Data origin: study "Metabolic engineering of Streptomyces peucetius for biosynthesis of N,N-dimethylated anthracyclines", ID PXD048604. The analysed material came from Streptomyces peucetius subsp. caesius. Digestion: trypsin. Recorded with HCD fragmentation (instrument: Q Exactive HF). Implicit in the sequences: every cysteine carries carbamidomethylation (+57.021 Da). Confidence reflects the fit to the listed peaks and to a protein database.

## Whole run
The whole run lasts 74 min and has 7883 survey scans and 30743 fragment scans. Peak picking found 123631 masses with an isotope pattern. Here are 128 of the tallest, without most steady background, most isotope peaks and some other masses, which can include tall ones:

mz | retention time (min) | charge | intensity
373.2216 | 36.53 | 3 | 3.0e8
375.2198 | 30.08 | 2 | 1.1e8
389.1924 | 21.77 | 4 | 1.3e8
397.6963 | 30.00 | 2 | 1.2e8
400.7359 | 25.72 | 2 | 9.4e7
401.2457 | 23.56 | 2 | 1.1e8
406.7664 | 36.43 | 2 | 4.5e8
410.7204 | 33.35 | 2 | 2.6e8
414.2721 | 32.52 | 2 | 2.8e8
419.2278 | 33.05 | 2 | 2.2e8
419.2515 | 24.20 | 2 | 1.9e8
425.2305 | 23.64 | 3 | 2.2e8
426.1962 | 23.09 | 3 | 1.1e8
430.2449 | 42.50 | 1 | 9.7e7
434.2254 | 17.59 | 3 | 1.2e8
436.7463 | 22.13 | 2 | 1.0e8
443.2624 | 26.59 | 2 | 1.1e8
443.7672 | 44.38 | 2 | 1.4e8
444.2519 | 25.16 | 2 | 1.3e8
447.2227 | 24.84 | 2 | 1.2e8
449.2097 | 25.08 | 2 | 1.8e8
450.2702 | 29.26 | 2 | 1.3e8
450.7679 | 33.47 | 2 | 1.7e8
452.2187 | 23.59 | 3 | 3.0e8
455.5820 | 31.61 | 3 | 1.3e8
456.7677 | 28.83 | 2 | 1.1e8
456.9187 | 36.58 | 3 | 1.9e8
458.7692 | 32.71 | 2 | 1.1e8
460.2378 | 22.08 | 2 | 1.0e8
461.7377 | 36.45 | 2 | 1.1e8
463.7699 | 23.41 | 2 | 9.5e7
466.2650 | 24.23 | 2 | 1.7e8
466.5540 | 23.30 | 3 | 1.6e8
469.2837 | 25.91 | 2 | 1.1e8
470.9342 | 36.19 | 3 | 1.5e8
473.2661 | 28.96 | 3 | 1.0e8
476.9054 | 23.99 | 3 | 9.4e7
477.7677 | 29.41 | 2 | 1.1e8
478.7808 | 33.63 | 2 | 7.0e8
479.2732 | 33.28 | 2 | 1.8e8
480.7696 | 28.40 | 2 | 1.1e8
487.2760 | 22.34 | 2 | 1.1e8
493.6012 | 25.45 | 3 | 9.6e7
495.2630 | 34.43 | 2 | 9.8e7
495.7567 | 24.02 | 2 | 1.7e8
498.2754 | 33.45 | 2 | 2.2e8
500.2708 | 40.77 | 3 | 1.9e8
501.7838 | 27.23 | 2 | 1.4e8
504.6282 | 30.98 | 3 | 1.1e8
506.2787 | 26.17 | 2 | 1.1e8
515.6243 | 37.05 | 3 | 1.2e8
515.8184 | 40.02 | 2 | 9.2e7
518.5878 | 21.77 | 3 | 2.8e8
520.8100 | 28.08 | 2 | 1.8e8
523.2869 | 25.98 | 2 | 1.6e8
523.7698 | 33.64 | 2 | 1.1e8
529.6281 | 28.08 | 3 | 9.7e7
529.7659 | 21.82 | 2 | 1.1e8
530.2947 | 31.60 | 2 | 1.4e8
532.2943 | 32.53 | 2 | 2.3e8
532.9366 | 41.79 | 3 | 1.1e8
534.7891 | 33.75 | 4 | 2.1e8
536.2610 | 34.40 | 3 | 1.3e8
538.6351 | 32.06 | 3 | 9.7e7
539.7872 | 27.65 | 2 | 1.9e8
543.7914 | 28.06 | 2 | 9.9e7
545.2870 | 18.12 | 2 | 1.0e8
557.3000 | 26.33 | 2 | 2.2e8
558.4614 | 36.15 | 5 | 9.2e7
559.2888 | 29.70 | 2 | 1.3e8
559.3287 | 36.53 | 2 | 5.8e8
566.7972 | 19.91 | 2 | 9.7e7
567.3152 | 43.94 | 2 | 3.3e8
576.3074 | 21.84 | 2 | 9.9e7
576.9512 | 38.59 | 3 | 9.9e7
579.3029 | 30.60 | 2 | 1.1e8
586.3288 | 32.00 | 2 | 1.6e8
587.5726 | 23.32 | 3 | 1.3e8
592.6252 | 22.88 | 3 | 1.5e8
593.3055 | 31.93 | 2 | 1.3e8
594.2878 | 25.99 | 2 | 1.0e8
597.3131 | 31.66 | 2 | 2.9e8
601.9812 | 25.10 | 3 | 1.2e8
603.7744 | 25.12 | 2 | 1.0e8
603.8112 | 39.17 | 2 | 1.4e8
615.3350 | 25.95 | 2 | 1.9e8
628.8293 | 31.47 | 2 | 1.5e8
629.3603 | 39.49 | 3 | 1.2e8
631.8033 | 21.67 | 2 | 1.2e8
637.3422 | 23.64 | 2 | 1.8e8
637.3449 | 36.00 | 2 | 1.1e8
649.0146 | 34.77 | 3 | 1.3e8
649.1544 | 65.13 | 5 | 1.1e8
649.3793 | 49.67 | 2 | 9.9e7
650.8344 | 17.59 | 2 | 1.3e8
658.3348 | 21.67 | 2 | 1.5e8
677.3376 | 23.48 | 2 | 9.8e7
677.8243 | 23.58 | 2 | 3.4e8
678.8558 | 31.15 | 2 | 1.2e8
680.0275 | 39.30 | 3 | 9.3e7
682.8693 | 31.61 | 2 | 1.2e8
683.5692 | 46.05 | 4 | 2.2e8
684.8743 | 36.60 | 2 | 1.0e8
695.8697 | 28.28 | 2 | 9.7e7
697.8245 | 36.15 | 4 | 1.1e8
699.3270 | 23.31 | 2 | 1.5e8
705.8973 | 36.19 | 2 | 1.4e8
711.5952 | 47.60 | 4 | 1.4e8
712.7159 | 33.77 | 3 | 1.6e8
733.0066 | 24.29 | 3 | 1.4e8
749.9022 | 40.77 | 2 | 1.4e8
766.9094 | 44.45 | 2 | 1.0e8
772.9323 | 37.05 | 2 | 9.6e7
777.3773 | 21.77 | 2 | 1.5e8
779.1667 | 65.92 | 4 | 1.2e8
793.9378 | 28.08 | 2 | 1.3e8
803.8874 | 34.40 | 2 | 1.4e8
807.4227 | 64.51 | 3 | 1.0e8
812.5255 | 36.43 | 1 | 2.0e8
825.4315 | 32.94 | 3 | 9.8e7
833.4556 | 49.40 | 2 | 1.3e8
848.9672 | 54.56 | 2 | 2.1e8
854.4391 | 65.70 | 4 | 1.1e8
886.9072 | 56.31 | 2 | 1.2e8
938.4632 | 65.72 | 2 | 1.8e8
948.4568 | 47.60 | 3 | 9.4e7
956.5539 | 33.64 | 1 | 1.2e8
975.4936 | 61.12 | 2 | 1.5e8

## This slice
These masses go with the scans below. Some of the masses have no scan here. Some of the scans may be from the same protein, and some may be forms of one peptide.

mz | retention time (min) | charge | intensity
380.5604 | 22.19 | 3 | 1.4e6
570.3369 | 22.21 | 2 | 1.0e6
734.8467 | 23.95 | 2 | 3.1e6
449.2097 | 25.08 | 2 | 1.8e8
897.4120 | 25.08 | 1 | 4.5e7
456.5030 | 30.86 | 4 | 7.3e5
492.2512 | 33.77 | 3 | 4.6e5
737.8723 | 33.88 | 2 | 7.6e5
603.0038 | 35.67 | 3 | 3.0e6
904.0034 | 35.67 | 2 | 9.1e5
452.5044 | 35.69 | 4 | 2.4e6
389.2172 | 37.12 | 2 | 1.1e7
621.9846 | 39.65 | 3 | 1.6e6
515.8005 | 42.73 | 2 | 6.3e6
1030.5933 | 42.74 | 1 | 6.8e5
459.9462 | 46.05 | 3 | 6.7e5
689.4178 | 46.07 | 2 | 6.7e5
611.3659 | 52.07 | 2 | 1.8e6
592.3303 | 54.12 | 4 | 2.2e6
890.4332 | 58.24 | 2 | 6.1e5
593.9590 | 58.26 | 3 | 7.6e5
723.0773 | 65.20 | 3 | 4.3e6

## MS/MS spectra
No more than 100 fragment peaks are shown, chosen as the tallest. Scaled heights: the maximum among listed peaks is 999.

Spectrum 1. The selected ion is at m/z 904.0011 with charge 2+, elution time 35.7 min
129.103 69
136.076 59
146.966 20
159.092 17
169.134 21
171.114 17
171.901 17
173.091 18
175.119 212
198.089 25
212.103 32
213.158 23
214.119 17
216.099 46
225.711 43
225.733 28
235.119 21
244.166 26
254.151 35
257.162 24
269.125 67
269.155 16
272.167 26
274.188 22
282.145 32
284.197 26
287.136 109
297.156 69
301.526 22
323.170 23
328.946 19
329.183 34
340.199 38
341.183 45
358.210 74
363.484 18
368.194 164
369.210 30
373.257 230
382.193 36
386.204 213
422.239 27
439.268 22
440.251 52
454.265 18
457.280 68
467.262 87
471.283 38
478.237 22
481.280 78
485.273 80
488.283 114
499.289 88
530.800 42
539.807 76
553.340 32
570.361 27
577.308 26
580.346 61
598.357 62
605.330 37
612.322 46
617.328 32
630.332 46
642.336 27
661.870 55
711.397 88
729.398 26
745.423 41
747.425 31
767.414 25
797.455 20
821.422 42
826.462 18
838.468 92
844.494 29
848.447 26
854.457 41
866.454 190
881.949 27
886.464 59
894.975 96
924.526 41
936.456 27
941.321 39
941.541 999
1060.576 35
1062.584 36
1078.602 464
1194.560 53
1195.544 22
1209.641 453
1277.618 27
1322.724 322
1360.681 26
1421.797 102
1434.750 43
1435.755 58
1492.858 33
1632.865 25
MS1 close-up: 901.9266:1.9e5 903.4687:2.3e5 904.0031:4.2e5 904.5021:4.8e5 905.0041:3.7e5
Best hit: VGGTAVLMHPVKEDVVR (confident, 99%)
Peaks accounted for:
mz,ion
129.103,a2
171.114,AV internal
173.091,TA internal
175.119,y1
198.089,GGT-H2O internal
213.158,VL internal
214.119,b3
216.099,GGT internal
235.119,HP internal
257.162,y2-NH3
274.188,y2
284.197,AVL internal
287.136,GGTA internal
297.156,b4-H2O
329.183,GTAV internal
358.210,a5
368.194,b5-H2O
373.257,y3
382.193,LMH internal
386.204,b5
454.265,PVKE internal
457.280,a6
467.262,b6-H2O
471.283,y8^2+
485.273,b6
488.283,y4
530.800,y9-H2O^2+
539.807,y9^2+
570.361,a7
580.346,b7-H2O
598.357,b7
605.330,y10^2+
617.328,y5
661.870,y11^2+
711.397,y12^2+
729.398,b8
745.423,y6
767.414,b15^2+
797.455,y14^2+
838.468,a9
844.494,y7
848.447,b9-H2O
854.457,y16^2+
866.454,b9
924.526,y8-NH3
941.541,y8
1060.576,y9-H2O
1062.584,b11
1078.602,y9
1209.641,y10
1322.724,y11
1421.797,y12
1434.750,b14
1435.755,b14 isotope
1492.858,y13
1632.865,b16

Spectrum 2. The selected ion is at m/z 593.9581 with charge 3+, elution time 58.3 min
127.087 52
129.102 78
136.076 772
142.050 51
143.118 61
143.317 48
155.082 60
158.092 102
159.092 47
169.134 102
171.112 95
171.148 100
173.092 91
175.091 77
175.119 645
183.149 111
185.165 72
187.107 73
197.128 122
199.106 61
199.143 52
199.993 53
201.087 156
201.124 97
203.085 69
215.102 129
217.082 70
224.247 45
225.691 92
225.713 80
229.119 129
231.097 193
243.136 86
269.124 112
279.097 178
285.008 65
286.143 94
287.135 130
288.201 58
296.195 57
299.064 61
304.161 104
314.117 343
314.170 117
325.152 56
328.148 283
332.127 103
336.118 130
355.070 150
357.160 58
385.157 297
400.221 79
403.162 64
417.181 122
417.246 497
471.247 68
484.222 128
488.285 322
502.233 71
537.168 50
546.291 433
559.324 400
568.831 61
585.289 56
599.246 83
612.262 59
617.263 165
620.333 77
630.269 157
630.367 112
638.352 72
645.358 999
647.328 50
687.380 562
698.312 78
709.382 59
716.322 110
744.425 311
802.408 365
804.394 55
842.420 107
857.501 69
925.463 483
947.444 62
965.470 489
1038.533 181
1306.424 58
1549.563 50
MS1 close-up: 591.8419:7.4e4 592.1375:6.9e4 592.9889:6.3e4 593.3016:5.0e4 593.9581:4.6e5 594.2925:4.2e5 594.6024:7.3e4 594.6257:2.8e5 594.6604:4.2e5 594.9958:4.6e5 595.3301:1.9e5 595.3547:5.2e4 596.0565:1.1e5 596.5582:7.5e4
Best hit: EAMAVDVVYDGAAALER (confident, 99%)
Protein: Response regulator transcription factor (OGH68_27980, A0ABY6IFG8)
Peaks accounted for:
mz,ion
136.076,imm(Y)
143.118,AV-CO internal
158.092,y1-NH3
171.112,AV internal
171.148,VV-CO internal
173.092,a2
175.091,AM-CO internal
175.119,y1
187.107,VD-CO internal
199.143,VV internal
201.087,b2
203.085,AM internal
215.102,VD internal
243.136,LE internal
279.097,YD internal
287.135,y2-NH3
304.161,y2
314.117,b3-H2O
314.170,VDV internal
332.127,b3
336.118,YDG internal
385.157,b4-H2O
400.221,y3-NH3
403.162,b4
417.181,MAVD internal
417.246,y3
471.247,y4-NH3
484.222,b5-H2O
488.285,y4
502.233,b5
559.324,y5
599.246,b6-H2O
617.263,b6
630.367,y6
687.380,y7
698.312,b7-H2O
716.322,b7
802.408,y8
947.444,y9-H2O
965.470,y9
Probable co-eluting peptide: VPVPTGSATDLVVELER [z=3] - b2 197.128, b3 296.195, y4 546.291, b7 638.352, y5 645.358, y6 744.425, b10 925.463

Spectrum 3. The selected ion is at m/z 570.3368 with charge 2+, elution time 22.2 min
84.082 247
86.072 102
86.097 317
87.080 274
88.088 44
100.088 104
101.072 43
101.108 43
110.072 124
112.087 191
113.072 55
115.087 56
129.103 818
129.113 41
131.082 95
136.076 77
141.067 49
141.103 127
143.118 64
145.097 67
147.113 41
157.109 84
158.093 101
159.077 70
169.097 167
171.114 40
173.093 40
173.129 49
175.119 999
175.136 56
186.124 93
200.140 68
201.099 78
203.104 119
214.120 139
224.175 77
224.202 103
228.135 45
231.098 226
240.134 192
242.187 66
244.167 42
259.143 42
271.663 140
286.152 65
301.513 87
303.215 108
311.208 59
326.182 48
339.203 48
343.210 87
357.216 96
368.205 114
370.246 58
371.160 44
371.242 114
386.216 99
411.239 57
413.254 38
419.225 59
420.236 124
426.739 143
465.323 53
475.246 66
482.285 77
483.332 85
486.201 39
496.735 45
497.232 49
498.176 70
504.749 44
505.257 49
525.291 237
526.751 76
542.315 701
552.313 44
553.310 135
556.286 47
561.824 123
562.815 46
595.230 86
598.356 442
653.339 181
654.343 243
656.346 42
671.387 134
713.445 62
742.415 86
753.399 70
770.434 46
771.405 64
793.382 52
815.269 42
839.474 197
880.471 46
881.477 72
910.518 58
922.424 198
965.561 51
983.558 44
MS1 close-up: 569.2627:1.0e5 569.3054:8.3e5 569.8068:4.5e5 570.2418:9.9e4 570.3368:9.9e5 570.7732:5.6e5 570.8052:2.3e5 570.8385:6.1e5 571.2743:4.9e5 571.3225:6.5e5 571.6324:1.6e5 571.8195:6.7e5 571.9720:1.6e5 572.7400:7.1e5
Best hit: AGIKLDPNRR (probable, 90%)
Protein: Response regulator transcription factor (OGH68_27980, A0ABY6IFG8)
Peaks accounted for:
mz,ion
84.082,imm(K-NH3)
86.097,imm(L/I)
101.072,a2
101.108,imm(K)
112.087,imm(R-NH3)
129.113,imm(R)
157.109,y1-H2O
158.093,y1-NH3
175.119,y1
339.203,b7-H2O^2+
357.216,KLD internal
368.205,PNR internal
370.246,b4
465.323,b5-H2O
483.332,b5
525.291,y4-NH3
542.315,y4
561.824,precursor-NH3^2+
598.356,b6
753.399,y6-NH3
770.434,y6
965.561,b9
Probable co-eluting peptide: TEAPATGAVPAR [z=2] - b2 231.098, y3 343.210, y7 671.387, y9 839.474, y10 910.518

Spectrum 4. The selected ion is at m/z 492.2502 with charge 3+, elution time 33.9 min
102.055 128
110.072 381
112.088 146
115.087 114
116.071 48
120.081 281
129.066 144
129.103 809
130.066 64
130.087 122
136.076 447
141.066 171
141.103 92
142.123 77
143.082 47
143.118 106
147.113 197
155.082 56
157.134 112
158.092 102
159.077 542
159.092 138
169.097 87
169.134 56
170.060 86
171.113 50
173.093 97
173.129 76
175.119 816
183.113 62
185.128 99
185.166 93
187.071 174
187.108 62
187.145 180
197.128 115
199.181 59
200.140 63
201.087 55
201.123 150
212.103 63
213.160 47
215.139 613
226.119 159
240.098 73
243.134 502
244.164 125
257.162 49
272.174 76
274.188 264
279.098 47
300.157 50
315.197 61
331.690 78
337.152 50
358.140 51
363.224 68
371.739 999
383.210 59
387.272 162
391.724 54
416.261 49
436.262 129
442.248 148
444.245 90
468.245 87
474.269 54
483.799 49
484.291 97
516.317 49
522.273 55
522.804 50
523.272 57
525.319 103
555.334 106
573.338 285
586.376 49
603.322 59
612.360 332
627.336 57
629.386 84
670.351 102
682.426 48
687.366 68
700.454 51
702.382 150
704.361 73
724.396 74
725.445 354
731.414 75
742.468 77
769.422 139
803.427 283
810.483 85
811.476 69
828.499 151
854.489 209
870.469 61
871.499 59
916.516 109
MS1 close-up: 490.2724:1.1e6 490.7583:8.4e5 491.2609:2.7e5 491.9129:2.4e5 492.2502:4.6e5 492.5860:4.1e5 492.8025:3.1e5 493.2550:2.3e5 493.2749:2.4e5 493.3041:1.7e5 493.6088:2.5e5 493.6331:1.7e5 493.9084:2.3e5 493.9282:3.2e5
Best hit: DAEDKLTEGELVR (confident, 99%)
Protein: Putative cytochrome P450 (cyp881, Q70AR9)
Peaks accounted for:
mz,ion
102.055,imm(E)
112.088,imm(R-NH3)
158.092,y1-NH3
159.077,a2
175.119,y1
187.071,b2
257.162,y2-NH3
274.188,y2
300.157,GEL internal
387.272,y3
516.317,y4
522.804,y9^2+
555.334,y5-H2O
573.338,y5
702.382,y6
803.427,y7
916.516,y8

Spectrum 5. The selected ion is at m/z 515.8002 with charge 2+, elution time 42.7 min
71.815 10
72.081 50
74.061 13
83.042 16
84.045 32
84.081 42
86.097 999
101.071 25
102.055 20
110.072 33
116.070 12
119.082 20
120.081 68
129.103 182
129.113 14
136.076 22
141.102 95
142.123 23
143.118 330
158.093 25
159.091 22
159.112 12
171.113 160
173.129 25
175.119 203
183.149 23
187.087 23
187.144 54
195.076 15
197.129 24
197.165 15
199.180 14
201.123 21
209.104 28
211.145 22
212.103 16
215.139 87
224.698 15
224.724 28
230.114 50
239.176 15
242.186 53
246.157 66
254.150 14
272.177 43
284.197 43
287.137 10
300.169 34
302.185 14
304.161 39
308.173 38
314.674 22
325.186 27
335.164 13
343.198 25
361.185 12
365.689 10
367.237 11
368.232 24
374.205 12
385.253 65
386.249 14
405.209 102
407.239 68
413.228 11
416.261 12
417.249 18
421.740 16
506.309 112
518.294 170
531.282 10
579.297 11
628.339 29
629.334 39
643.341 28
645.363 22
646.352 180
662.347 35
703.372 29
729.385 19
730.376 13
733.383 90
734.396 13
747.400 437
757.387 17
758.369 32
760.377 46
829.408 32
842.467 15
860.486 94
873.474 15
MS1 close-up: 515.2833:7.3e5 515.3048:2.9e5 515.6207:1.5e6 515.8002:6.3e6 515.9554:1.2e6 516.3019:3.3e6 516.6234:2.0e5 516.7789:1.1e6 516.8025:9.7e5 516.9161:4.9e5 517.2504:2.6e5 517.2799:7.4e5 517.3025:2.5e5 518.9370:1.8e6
Best hit: GLITQLTER (confident, 99%)
Peaks accounted for:
mz,ion
74.061,imm(T)
84.045,imm(E-H2O)
86.097,imm(L/I)
101.071,imm(Q)
102.055,imm(E)
129.113,imm(R)
143.118,a2
158.093,y1-NH3
171.113,b2
175.119,y1
187.144,IT-CO internal
197.129,IT-H2O internal
212.103,TQ-H2O internal
215.139,IT internal
230.114,TQ internal
284.197,b3
287.137,y2-NH3
304.161,y2
314.674,y5-H2O^2+
325.186,ITQ-H2O internal
343.198,ITQ internal
365.689,y6-NH3^2+
367.237,b4-H2O
374.205,y6^2+
405.209,y3
421.740,y7-H2O^2+
518.294,y4
628.339,y5-H2O
646.352,y5
729.385,y6-H2O
730.376,y6-NH3
747.400,y6
842.467,y7-H2O
860.486,y7

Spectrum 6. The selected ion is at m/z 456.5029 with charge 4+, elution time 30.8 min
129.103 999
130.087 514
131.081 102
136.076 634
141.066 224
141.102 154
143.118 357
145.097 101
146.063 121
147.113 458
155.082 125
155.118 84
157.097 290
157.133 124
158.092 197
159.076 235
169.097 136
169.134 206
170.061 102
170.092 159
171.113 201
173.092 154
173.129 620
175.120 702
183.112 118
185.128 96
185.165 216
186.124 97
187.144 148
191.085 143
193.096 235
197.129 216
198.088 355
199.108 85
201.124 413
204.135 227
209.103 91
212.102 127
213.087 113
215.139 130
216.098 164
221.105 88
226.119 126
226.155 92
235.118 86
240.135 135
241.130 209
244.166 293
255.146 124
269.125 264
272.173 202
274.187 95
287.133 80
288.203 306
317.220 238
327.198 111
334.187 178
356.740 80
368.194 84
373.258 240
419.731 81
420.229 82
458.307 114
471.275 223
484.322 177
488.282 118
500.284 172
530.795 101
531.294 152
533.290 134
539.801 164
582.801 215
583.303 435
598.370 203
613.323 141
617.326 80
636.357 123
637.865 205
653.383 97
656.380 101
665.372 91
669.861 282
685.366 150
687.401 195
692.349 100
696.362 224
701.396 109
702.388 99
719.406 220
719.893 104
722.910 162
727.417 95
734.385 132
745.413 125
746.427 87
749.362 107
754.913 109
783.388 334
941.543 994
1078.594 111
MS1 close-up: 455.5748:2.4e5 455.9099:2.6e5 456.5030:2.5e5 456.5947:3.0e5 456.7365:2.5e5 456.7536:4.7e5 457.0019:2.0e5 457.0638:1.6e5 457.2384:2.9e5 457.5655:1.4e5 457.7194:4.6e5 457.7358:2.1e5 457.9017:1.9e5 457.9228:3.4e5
Compared with scan 1, the neutral mass is about 15.99 Da heavier. The peaks in common include that scan's y3, y4, y5, y6, y8, y8^2+, y9 and y9^2+. Shifted by that mass, divided by the ion's charge: scan 1's y10^2+ to 613.323, y11^2+ to 669.861, y12^2+ to 719.406.
Best hit: VGGTAVLM(ox)HPVKEDVVR (confident, 99%)
Peaks accounted for:
mz,ion
129.103,a2
157.097,b2
158.092,y1-NH3
175.120,y1
186.124,a3
198.088,GGT-H2O internal
216.098,GGT internal
274.187,y2
287.133,GGTA internal
334.187,HPV internal
368.194,b5-H2O
373.258,y3
471.275,y8^2+
488.282,y4
530.795,y9-H2O^2+
531.294,y9-NH3^2+
539.801,y9^2+
613.323,y10^2+
617.326,y5
637.865,y11-CH4SO^2+
669.861,y11^2+
687.401,y12-CH4SO^2+
719.406,y12^2+
727.417,y6-H2O
745.413,y6
754.913,y13^2+
941.543,y8
1078.594,y9

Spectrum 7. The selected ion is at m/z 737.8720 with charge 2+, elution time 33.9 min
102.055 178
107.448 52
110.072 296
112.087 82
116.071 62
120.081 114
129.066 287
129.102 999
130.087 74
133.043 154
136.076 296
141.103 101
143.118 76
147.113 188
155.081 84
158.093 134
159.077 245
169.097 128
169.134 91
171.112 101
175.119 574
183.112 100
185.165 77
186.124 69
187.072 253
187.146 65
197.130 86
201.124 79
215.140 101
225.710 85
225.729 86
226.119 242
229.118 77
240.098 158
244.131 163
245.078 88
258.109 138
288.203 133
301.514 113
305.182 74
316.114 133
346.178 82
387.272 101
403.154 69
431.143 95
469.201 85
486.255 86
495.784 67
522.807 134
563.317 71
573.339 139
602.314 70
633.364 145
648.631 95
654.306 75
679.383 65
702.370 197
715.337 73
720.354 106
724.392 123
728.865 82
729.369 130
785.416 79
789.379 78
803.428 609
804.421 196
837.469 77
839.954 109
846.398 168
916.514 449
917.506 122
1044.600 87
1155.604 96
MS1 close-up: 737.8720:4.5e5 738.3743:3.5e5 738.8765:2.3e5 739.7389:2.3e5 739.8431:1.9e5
The same neutral mass as scan 4, in a different charge state and at about the same time. The peaks in common include that scan's b2, y1, y3, y5, y7, y8 and y9^2+.
Best hit: DAEDKLTEGELVR (confident, 99%)
Protein: Putative cytochrome P450 (cyp881, Q70AR9)
Peaks accounted for:
mz,ion
102.055,imm(E)
112.087,imm(R-NH3)
158.093,y1-NH3
159.077,a2
175.119,y1
187.072,b2
316.114,b3
387.272,y3
431.143,b4
486.255,EDKL internal
522.807,y9^2+
573.339,y5
654.306,b6-H2O
728.865,precursor-H2O^2+
729.369,precursor-NH3^2+
785.416,y7-H2O
803.428,y7
916.514,y8
1044.600,y9

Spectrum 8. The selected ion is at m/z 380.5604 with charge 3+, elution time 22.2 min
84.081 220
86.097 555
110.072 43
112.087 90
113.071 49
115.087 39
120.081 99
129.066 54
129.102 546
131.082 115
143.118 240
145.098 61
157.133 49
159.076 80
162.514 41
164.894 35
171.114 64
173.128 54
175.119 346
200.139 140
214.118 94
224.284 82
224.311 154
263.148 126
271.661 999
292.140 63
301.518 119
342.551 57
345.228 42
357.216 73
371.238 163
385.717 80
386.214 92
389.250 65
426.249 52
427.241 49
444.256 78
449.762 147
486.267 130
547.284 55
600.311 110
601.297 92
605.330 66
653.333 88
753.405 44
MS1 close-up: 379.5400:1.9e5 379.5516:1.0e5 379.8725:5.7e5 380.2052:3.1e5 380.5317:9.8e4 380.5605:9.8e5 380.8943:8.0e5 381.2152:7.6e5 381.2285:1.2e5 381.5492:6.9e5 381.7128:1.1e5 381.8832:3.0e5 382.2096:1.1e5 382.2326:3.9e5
Best hit: AGIKLDPNRR (confident, 98%)
Protein: Response regulator transcription factor (OGH68_27980, A0ABY6IFG8)
Peaks accounted for:
mz,ion
84.081,imm(K-NH3)
86.097,imm(L/I)
112.087,imm(R-NH3)
129.066,b2
175.119,y1
263.148,y4-NH3^2+
271.661,y4^2+
357.216,KLD internal
385.717,y6^2+
449.762,y7^2+
753.405,y6-NH3

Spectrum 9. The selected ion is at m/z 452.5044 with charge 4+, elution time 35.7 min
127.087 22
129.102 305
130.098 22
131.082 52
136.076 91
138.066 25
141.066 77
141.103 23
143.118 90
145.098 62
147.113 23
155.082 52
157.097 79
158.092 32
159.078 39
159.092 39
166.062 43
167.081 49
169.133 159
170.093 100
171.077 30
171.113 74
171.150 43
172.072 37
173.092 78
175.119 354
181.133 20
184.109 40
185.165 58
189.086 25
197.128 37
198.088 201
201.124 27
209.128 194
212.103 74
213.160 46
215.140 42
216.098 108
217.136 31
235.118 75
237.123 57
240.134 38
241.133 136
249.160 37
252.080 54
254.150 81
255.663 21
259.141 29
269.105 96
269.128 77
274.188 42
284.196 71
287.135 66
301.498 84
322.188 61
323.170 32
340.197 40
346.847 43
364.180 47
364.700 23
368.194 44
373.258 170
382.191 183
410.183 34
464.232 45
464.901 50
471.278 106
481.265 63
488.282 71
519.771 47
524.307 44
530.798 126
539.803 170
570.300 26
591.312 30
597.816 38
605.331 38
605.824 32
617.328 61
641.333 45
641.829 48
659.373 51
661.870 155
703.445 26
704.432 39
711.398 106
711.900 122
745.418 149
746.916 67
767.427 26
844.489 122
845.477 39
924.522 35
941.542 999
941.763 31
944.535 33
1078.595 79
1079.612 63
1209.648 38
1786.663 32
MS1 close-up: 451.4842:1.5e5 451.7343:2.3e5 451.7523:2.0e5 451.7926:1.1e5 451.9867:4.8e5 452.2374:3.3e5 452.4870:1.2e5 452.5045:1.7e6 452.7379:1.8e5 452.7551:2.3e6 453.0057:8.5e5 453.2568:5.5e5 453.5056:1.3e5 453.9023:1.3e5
Same neutral mass as scan 1, at another charge and at about the same time. Shared peaks include that scan's y8, y8^2+, y9, y9^2+, y10, y10^2+, y11^2+ and y12^2+.
Best hit: VGGTAVLMHPVKEDVVR (confident, 99%)
Peaks accounted for:
mz,ion
129.102,a2
131.082,GT-CO internal
141.066,GT-H2O internal
143.118,AV-CO internal
145.098,TA-CO internal
155.082,TA-H2O internal
157.097,b2
158.092,y1-NH3
159.078,GT internal
169.133,PV-CO internal
171.113,AV internal
173.092,TA internal
175.119,y1
185.165,VL-CO internal
197.128,PV internal
198.088,GGT-H2O internal
213.160,VL internal
216.098,GGT internal
235.118,HP internal
269.105,MH internal
274.188,y2
284.196,AVL internal
287.135,GGTA internal
364.700,y6-NH3^2+
368.194,b5-H2O
373.258,y3
382.191,LMH internal
471.278,y8^2+
488.282,y4
530.798,y9-H2O^2+
539.803,y9^2+
605.331,y10^2+
617.328,y5
661.870,y11^2+
711.398,y12^2+
711.900,y12^2+ isotope
745.418,y6
746.916,y13^2+
844.489,y7
924.522,y8-NH3
941.542,y8
1078.595,y9
1209.648,y10

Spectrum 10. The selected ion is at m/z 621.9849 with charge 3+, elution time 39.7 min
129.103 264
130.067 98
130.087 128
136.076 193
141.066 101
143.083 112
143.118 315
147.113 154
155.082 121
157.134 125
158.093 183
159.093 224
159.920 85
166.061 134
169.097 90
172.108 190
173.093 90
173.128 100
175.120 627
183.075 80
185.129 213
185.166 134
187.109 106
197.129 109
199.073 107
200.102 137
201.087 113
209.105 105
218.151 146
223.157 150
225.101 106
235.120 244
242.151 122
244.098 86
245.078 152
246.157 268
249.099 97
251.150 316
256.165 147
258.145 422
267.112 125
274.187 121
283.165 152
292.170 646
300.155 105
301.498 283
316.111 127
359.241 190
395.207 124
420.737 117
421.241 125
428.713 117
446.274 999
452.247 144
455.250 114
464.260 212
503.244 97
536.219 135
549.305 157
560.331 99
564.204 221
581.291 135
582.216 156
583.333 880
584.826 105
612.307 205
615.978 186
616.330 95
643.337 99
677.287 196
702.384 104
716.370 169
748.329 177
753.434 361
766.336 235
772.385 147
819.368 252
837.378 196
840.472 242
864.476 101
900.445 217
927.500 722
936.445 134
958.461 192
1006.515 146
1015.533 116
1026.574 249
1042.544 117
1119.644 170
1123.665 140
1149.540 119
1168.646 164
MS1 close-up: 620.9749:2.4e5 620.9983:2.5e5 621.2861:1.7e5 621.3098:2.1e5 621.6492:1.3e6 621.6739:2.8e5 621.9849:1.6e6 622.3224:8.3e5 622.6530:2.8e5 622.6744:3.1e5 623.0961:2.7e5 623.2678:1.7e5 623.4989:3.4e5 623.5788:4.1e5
Best hit: EDAEHLAAVSSGLHSLAR selected as M+1 (confident, 99%)
Protein: Roadblock/LC7 domain-containing protein (OGH68_34595, A0ABY6IGF1)
Peaks accounted for:
mz,ion
143.083,AA internal
157.134,LA-CO internal
158.093,y1-NH3
169.097,VS-H2O internal
173.093,AE-CO internal
175.120,y1
183.075,AE-H2O internal
185.129,LA internal
187.109,VS internal
201.087,AE internal
223.157,HL-CO internal
225.101,HS internal
242.151,AAV internal
245.078,b2
246.157,y2
249.099,EH-H2O internal
251.150,HL internal
256.165,LAA internal
258.145,AVS internal
267.112,EH internal
283.165,y5-H2O^2+
292.170,y5^2+
316.111,b3
359.241,y3
395.207,SGLH internal
420.737,y8^2+
421.241,y8^2+ isotope
446.274,y4
455.250,y9-H2O^2+
464.260,y9^2+
549.305,y11^2+
564.204,b5-H2O
582.216,b5
583.333,y5
584.826,y12^2+
615.978,precursor-NH3^3+
677.287,b6-H2O
748.329,b7-H2O
753.434,y7
766.336,b7
819.368,b8-H2O
837.378,b8
840.472,y8
927.500,y9
936.445,b9
1026.574,y10
1168.646,y12

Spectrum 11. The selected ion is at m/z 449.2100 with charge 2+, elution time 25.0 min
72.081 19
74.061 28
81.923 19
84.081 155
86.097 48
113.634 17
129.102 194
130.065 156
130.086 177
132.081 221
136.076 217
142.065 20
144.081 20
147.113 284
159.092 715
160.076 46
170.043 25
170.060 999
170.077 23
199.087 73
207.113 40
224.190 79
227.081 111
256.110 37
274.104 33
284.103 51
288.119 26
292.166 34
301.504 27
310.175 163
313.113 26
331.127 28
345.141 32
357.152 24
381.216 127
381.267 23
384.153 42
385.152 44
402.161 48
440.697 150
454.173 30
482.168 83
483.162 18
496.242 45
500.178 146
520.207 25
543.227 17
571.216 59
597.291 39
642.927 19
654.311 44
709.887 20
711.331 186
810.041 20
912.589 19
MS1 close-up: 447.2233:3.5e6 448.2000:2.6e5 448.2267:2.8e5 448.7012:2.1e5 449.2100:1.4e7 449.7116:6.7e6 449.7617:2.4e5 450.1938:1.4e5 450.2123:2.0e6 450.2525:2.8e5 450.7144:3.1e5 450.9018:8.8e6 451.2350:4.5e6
Best hit: WGGTDAYK (confident, 99%)
Peaks accounted for:
mz,ion
74.061,imm(T)
84.081,imm(K-NH3)
129.102,y1-H2O
130.086,y1-NH3
136.076,imm(Y)
147.113,y1
159.092,imm(W)
274.104,GTD internal
288.119,TDA internal
292.166,y2-H2O
310.175,y2
331.127,GGTD internal
345.141,GTDA internal
381.216,y3
440.697,precursor-NH3^2+
496.242,y4
597.291,y5
654.311,y6
711.331,y7

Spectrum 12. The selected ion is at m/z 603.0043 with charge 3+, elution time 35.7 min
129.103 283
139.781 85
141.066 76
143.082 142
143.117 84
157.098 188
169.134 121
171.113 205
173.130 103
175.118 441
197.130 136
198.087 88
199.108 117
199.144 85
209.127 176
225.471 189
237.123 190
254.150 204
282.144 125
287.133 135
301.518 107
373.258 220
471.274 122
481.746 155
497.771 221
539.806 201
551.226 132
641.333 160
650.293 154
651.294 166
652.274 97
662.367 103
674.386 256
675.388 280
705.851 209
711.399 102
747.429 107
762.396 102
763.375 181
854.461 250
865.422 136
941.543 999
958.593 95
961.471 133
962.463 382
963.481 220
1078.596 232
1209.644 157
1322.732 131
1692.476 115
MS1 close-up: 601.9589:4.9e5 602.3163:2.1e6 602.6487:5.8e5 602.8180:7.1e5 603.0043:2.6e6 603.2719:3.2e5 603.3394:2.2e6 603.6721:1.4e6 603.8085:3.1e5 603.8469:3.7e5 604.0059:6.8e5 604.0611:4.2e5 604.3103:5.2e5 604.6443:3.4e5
The same neutral mass as scan 9, at another charge and at about the same time. Shared peaks include that scan's y1, y3, y8, y8^2+, y9, y9^2+, y10 and y12^2+.
Best hit: VGGTAVLMHPVKEDVVR (confident, 99%)
Peaks accounted for:
mz,ion
129.103,a2
157.098,b2
175.118,y1
373.258,y3
471.274,y8^2+
539.806,y9^2+
711.399,y12^2+
854.461,y16^2+
941.543,y8
1078.596,y9
1209.644,y10
1322.732,y11

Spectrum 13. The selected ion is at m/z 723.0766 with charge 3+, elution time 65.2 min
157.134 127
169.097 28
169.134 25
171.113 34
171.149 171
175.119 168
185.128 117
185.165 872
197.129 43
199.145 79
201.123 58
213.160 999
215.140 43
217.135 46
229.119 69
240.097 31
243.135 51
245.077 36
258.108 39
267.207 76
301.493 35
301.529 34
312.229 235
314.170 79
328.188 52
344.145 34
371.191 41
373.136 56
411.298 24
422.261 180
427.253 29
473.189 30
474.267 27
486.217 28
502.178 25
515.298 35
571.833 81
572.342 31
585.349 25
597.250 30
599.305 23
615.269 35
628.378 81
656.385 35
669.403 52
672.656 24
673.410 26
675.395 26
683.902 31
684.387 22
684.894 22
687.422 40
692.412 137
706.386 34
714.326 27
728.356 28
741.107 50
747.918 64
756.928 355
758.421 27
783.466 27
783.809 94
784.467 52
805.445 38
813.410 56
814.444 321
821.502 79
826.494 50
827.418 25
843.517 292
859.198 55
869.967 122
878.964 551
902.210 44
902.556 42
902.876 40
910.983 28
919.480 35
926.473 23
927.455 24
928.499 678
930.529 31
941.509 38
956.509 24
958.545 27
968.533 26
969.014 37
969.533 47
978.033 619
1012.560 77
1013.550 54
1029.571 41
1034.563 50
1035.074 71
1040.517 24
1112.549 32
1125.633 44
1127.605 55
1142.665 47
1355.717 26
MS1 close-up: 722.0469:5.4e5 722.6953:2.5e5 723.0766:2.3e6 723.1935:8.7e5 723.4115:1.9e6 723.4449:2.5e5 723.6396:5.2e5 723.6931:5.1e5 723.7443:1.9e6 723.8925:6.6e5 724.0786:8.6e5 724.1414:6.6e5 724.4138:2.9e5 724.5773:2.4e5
Best hit: VLVVEDEQLLADAVATGLRR (confident, 99%)
Protein: Response regulator transcription factor (OGH68_27980, A0ABY6IFG8)
Peaks accounted for:
mz,ion
157.134,LA-CO internal
171.113,AV internal
171.149,VV-CO internal
175.119,y1
185.128,LA internal
185.165,a2
199.145,VV internal
201.123,VE-CO internal
213.160,b2
229.119,VE internal
240.097,EQ-H2O internal
245.077,ED internal
258.108,EQ internal
312.229,b3
328.188,VVE internal
344.145,VED internal
371.191,EQL internal
373.136,DEQ internal
411.298,b4
422.261,y8^2+
473.189,VEDE internal
486.217,DEQL internal
502.178,EDEQ internal
515.298,y10^2+
571.833,y11^2+
585.349,y5-NH3
628.378,y12^2+
656.385,y6-NH3
673.410,y6
692.412,y13^2+
747.918,y14-H2O^2+
756.928,y14^2+
805.445,y15-H2O^2+
814.444,y15^2+
826.494,y8-NH3
843.517,y8
878.964,y16^2+
928.499,y17^2+
941.509,y9-NH3
958.545,y9
978.033,y18^2+
1012.560,y10-NH3
1125.633,y11-NH3
1142.665,y11

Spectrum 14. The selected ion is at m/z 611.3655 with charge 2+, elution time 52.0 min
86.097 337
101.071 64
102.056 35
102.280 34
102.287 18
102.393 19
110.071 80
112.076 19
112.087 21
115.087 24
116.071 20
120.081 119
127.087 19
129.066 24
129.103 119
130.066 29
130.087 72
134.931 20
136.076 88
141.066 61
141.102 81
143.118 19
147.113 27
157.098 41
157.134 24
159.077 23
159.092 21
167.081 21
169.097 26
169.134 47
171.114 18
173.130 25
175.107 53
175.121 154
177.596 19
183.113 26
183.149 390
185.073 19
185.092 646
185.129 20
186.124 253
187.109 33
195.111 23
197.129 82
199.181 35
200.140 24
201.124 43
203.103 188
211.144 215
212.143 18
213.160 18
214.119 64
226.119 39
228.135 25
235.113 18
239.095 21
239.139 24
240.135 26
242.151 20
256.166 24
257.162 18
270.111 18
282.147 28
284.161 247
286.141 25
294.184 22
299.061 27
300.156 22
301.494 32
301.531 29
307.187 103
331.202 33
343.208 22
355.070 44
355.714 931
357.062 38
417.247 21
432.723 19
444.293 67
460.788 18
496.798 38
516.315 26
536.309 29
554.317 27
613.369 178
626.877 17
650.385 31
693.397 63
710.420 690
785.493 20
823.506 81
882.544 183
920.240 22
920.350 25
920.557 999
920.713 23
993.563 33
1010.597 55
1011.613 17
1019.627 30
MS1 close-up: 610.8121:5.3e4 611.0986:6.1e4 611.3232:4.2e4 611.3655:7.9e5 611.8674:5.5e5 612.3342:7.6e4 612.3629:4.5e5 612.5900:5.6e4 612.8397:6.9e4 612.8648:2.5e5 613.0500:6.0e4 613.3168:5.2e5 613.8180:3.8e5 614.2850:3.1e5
Best hit: TTVPLPPVLER (confident, 99%)
Protein: Response regulator transcription factor (OGH68_27980, A0ABY6IFG8)
Peaks accounted for:
mz,ion
86.097,imm(L/I)
102.056,imm(E)
112.087,imm(R-NH3)
169.134,VP-CO internal
173.130,TV-CO internal
175.107,a2
175.121,y1
183.113,TV-H2O internal
183.149,PL-CO internal
185.092,b2-H2O
195.111,PP internal
197.129,VP internal
201.124,TV internal
203.103,b2
211.144,PL internal
213.160,VL internal
284.161,b3-H2O
294.184,PPV internal
307.187,y5^2+
355.714,y6^2+
417.247,y3
460.788,y8^2+
516.315,y4
536.309,PPVLE internal
613.369,y5
693.397,y6-NH3
710.420,y6
823.506,y7
920.557,y8
1019.627,y9

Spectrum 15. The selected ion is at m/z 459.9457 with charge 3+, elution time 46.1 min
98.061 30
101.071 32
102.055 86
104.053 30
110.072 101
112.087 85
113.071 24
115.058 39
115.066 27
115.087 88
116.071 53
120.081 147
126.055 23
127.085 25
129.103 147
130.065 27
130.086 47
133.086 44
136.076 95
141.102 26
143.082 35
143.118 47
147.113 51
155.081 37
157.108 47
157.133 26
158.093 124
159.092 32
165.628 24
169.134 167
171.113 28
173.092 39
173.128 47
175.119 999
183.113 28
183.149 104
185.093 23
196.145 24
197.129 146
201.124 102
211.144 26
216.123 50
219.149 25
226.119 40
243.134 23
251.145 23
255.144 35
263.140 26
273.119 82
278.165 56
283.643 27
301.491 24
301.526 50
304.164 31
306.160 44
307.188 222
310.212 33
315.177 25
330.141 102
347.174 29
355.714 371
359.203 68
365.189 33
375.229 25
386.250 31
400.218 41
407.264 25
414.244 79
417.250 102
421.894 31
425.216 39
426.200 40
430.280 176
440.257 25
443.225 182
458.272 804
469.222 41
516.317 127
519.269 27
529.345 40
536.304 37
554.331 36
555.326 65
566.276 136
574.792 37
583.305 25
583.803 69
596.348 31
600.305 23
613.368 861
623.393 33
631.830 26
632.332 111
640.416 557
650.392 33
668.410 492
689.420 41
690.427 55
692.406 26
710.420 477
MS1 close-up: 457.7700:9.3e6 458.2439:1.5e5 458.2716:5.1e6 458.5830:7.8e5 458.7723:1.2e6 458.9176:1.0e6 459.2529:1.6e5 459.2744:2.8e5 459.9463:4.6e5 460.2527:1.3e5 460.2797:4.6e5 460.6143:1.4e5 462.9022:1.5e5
Compared with scan 14, this peptide measures about 156.10 Da heavier. Recurring here: scan 14's y1, y3, y4, y5, y5^2+, y6 and y6^2+. Moved by the same mass: scan 14's b2 to 359.203 (b3 here).
Best hit: RTTVPLPPVLER (confident, 99%)
Protein: Response regulator transcription factor (OGH68_27980, A0ABY6IFG8)
Peaks accounted for:
mz,ion
102.055,imm(E)
112.087,imm(R-NH3)
157.108,y1-H2O
158.093,y1-NH3
169.134,VP-CO internal
173.128,TV-CO internal
175.119,y1
183.113,TV-H2O internal
183.149,PL-CO internal
197.129,VP internal
201.124,TV internal
211.144,PL internal
243.134,LE internal
278.165,b5^2+
304.164,y2
307.188,y5^2+
310.212,VPL internal
355.714,y6^2+
359.203,b3
400.218,y3-NH3
407.264,VPLP internal
417.250,y3
430.280,a4
458.272,b4
516.317,y4
555.326,b5
613.368,y5
640.416,a6
668.410,b6
692.406,y6-H2O
710.420,y6

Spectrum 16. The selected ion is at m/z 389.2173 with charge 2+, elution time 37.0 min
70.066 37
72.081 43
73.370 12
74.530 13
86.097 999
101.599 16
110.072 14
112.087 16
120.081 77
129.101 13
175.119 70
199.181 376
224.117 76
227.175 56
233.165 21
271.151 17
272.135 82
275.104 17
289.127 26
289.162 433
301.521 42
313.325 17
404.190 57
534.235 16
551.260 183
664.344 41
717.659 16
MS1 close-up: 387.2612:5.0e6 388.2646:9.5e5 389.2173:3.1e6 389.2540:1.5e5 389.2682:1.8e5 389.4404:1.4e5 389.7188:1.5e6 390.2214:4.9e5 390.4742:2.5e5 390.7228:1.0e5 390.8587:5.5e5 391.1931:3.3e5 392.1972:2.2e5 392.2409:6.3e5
Best hit: LLFDGGR (possible, 50%); or LIFDGGR (possible, 50%)
Protein: NUDIX domain-containing protein (OGH68_04200, A0ABY6I1V0)
Peaks accounted for, assuming the first:
mz,ion
86.097,imm(L/I)
112.087,imm(R-NH3)
120.081,imm(F)
175.119,y1
199.181,a2
227.175,b2
271.151,y3-H2O
272.135,y3-NH3
289.162,y3
404.190,y4
534.235,y5-NH3
551.260,y5
664.344,y6

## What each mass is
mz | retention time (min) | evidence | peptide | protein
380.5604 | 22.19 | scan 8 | AGIKLDPNRR | Response regulator transcription factor (A0ABY6IFG8)
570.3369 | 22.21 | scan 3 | AGIKLDPNRR | Response regulator transcription factor (A0ABY6IFG8)
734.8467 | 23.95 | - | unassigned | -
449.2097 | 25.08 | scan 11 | WGGTDAYK | -
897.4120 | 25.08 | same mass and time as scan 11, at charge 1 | WGGTDAYK | -
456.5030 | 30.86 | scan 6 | VGGTAVLM(ox)HPVKEDVVR | -
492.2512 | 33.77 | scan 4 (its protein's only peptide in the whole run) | DAEDKLTEGELVR | cyp881 (rests on one peptide)
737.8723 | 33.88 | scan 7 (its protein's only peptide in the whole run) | DAEDKLTEGELVR | cyp881 (rests on one peptide)
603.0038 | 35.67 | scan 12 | VGGTAVLMHPVKEDVVR | -
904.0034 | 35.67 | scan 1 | VGGTAVLMHPVKEDVVR | -
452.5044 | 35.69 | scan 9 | VGGTAVLMHPVKEDVVR | -
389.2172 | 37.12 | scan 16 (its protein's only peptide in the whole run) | LLFDGGR (I or L uncertain) | NUDIX domain-containing protein (A0ABY6I1V0) (rests on one peptide)
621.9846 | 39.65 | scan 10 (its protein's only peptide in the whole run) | EDAEHLAAVSSGLHSLAR selected as M+1 | Roadblock/LC7 domain-containing protein (A0ABY6IGF1) (rests on one peptide)
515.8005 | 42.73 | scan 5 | GLITQLTER | -
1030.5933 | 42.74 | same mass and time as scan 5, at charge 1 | GLITQLTER | -
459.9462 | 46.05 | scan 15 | RTTVPLPPVLER | Response regulator transcription factor (A0ABY6IFG8)
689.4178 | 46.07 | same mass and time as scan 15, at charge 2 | RTTVPLPPVLER | Response regulator transcription factor (A0ABY6IFG8)
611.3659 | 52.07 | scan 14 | TTVPLPPVLER | Response regulator transcription factor (A0ABY6IFG8)
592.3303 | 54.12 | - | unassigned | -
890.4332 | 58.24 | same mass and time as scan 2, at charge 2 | EAMAVDVVYDGAAALER | Response regulator transcription factor (A0ABY6IFG8)
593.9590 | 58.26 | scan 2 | EAMAVDVVYDGAAALER | Response regulator transcription factor (A0ABY6IFG8)
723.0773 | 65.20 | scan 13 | VLVVEDEQLLADAVATGLRR | Response regulator transcription factor (A0ABY6IFG8)

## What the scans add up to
- Scans 2, 3, 8, 13, 14 and 15: 5 peptides of Response regulator transcription factor (OGH68_27980, A0ABY6IFG8). These scans cover residues 3-39 and 118-139 of its 217 residues.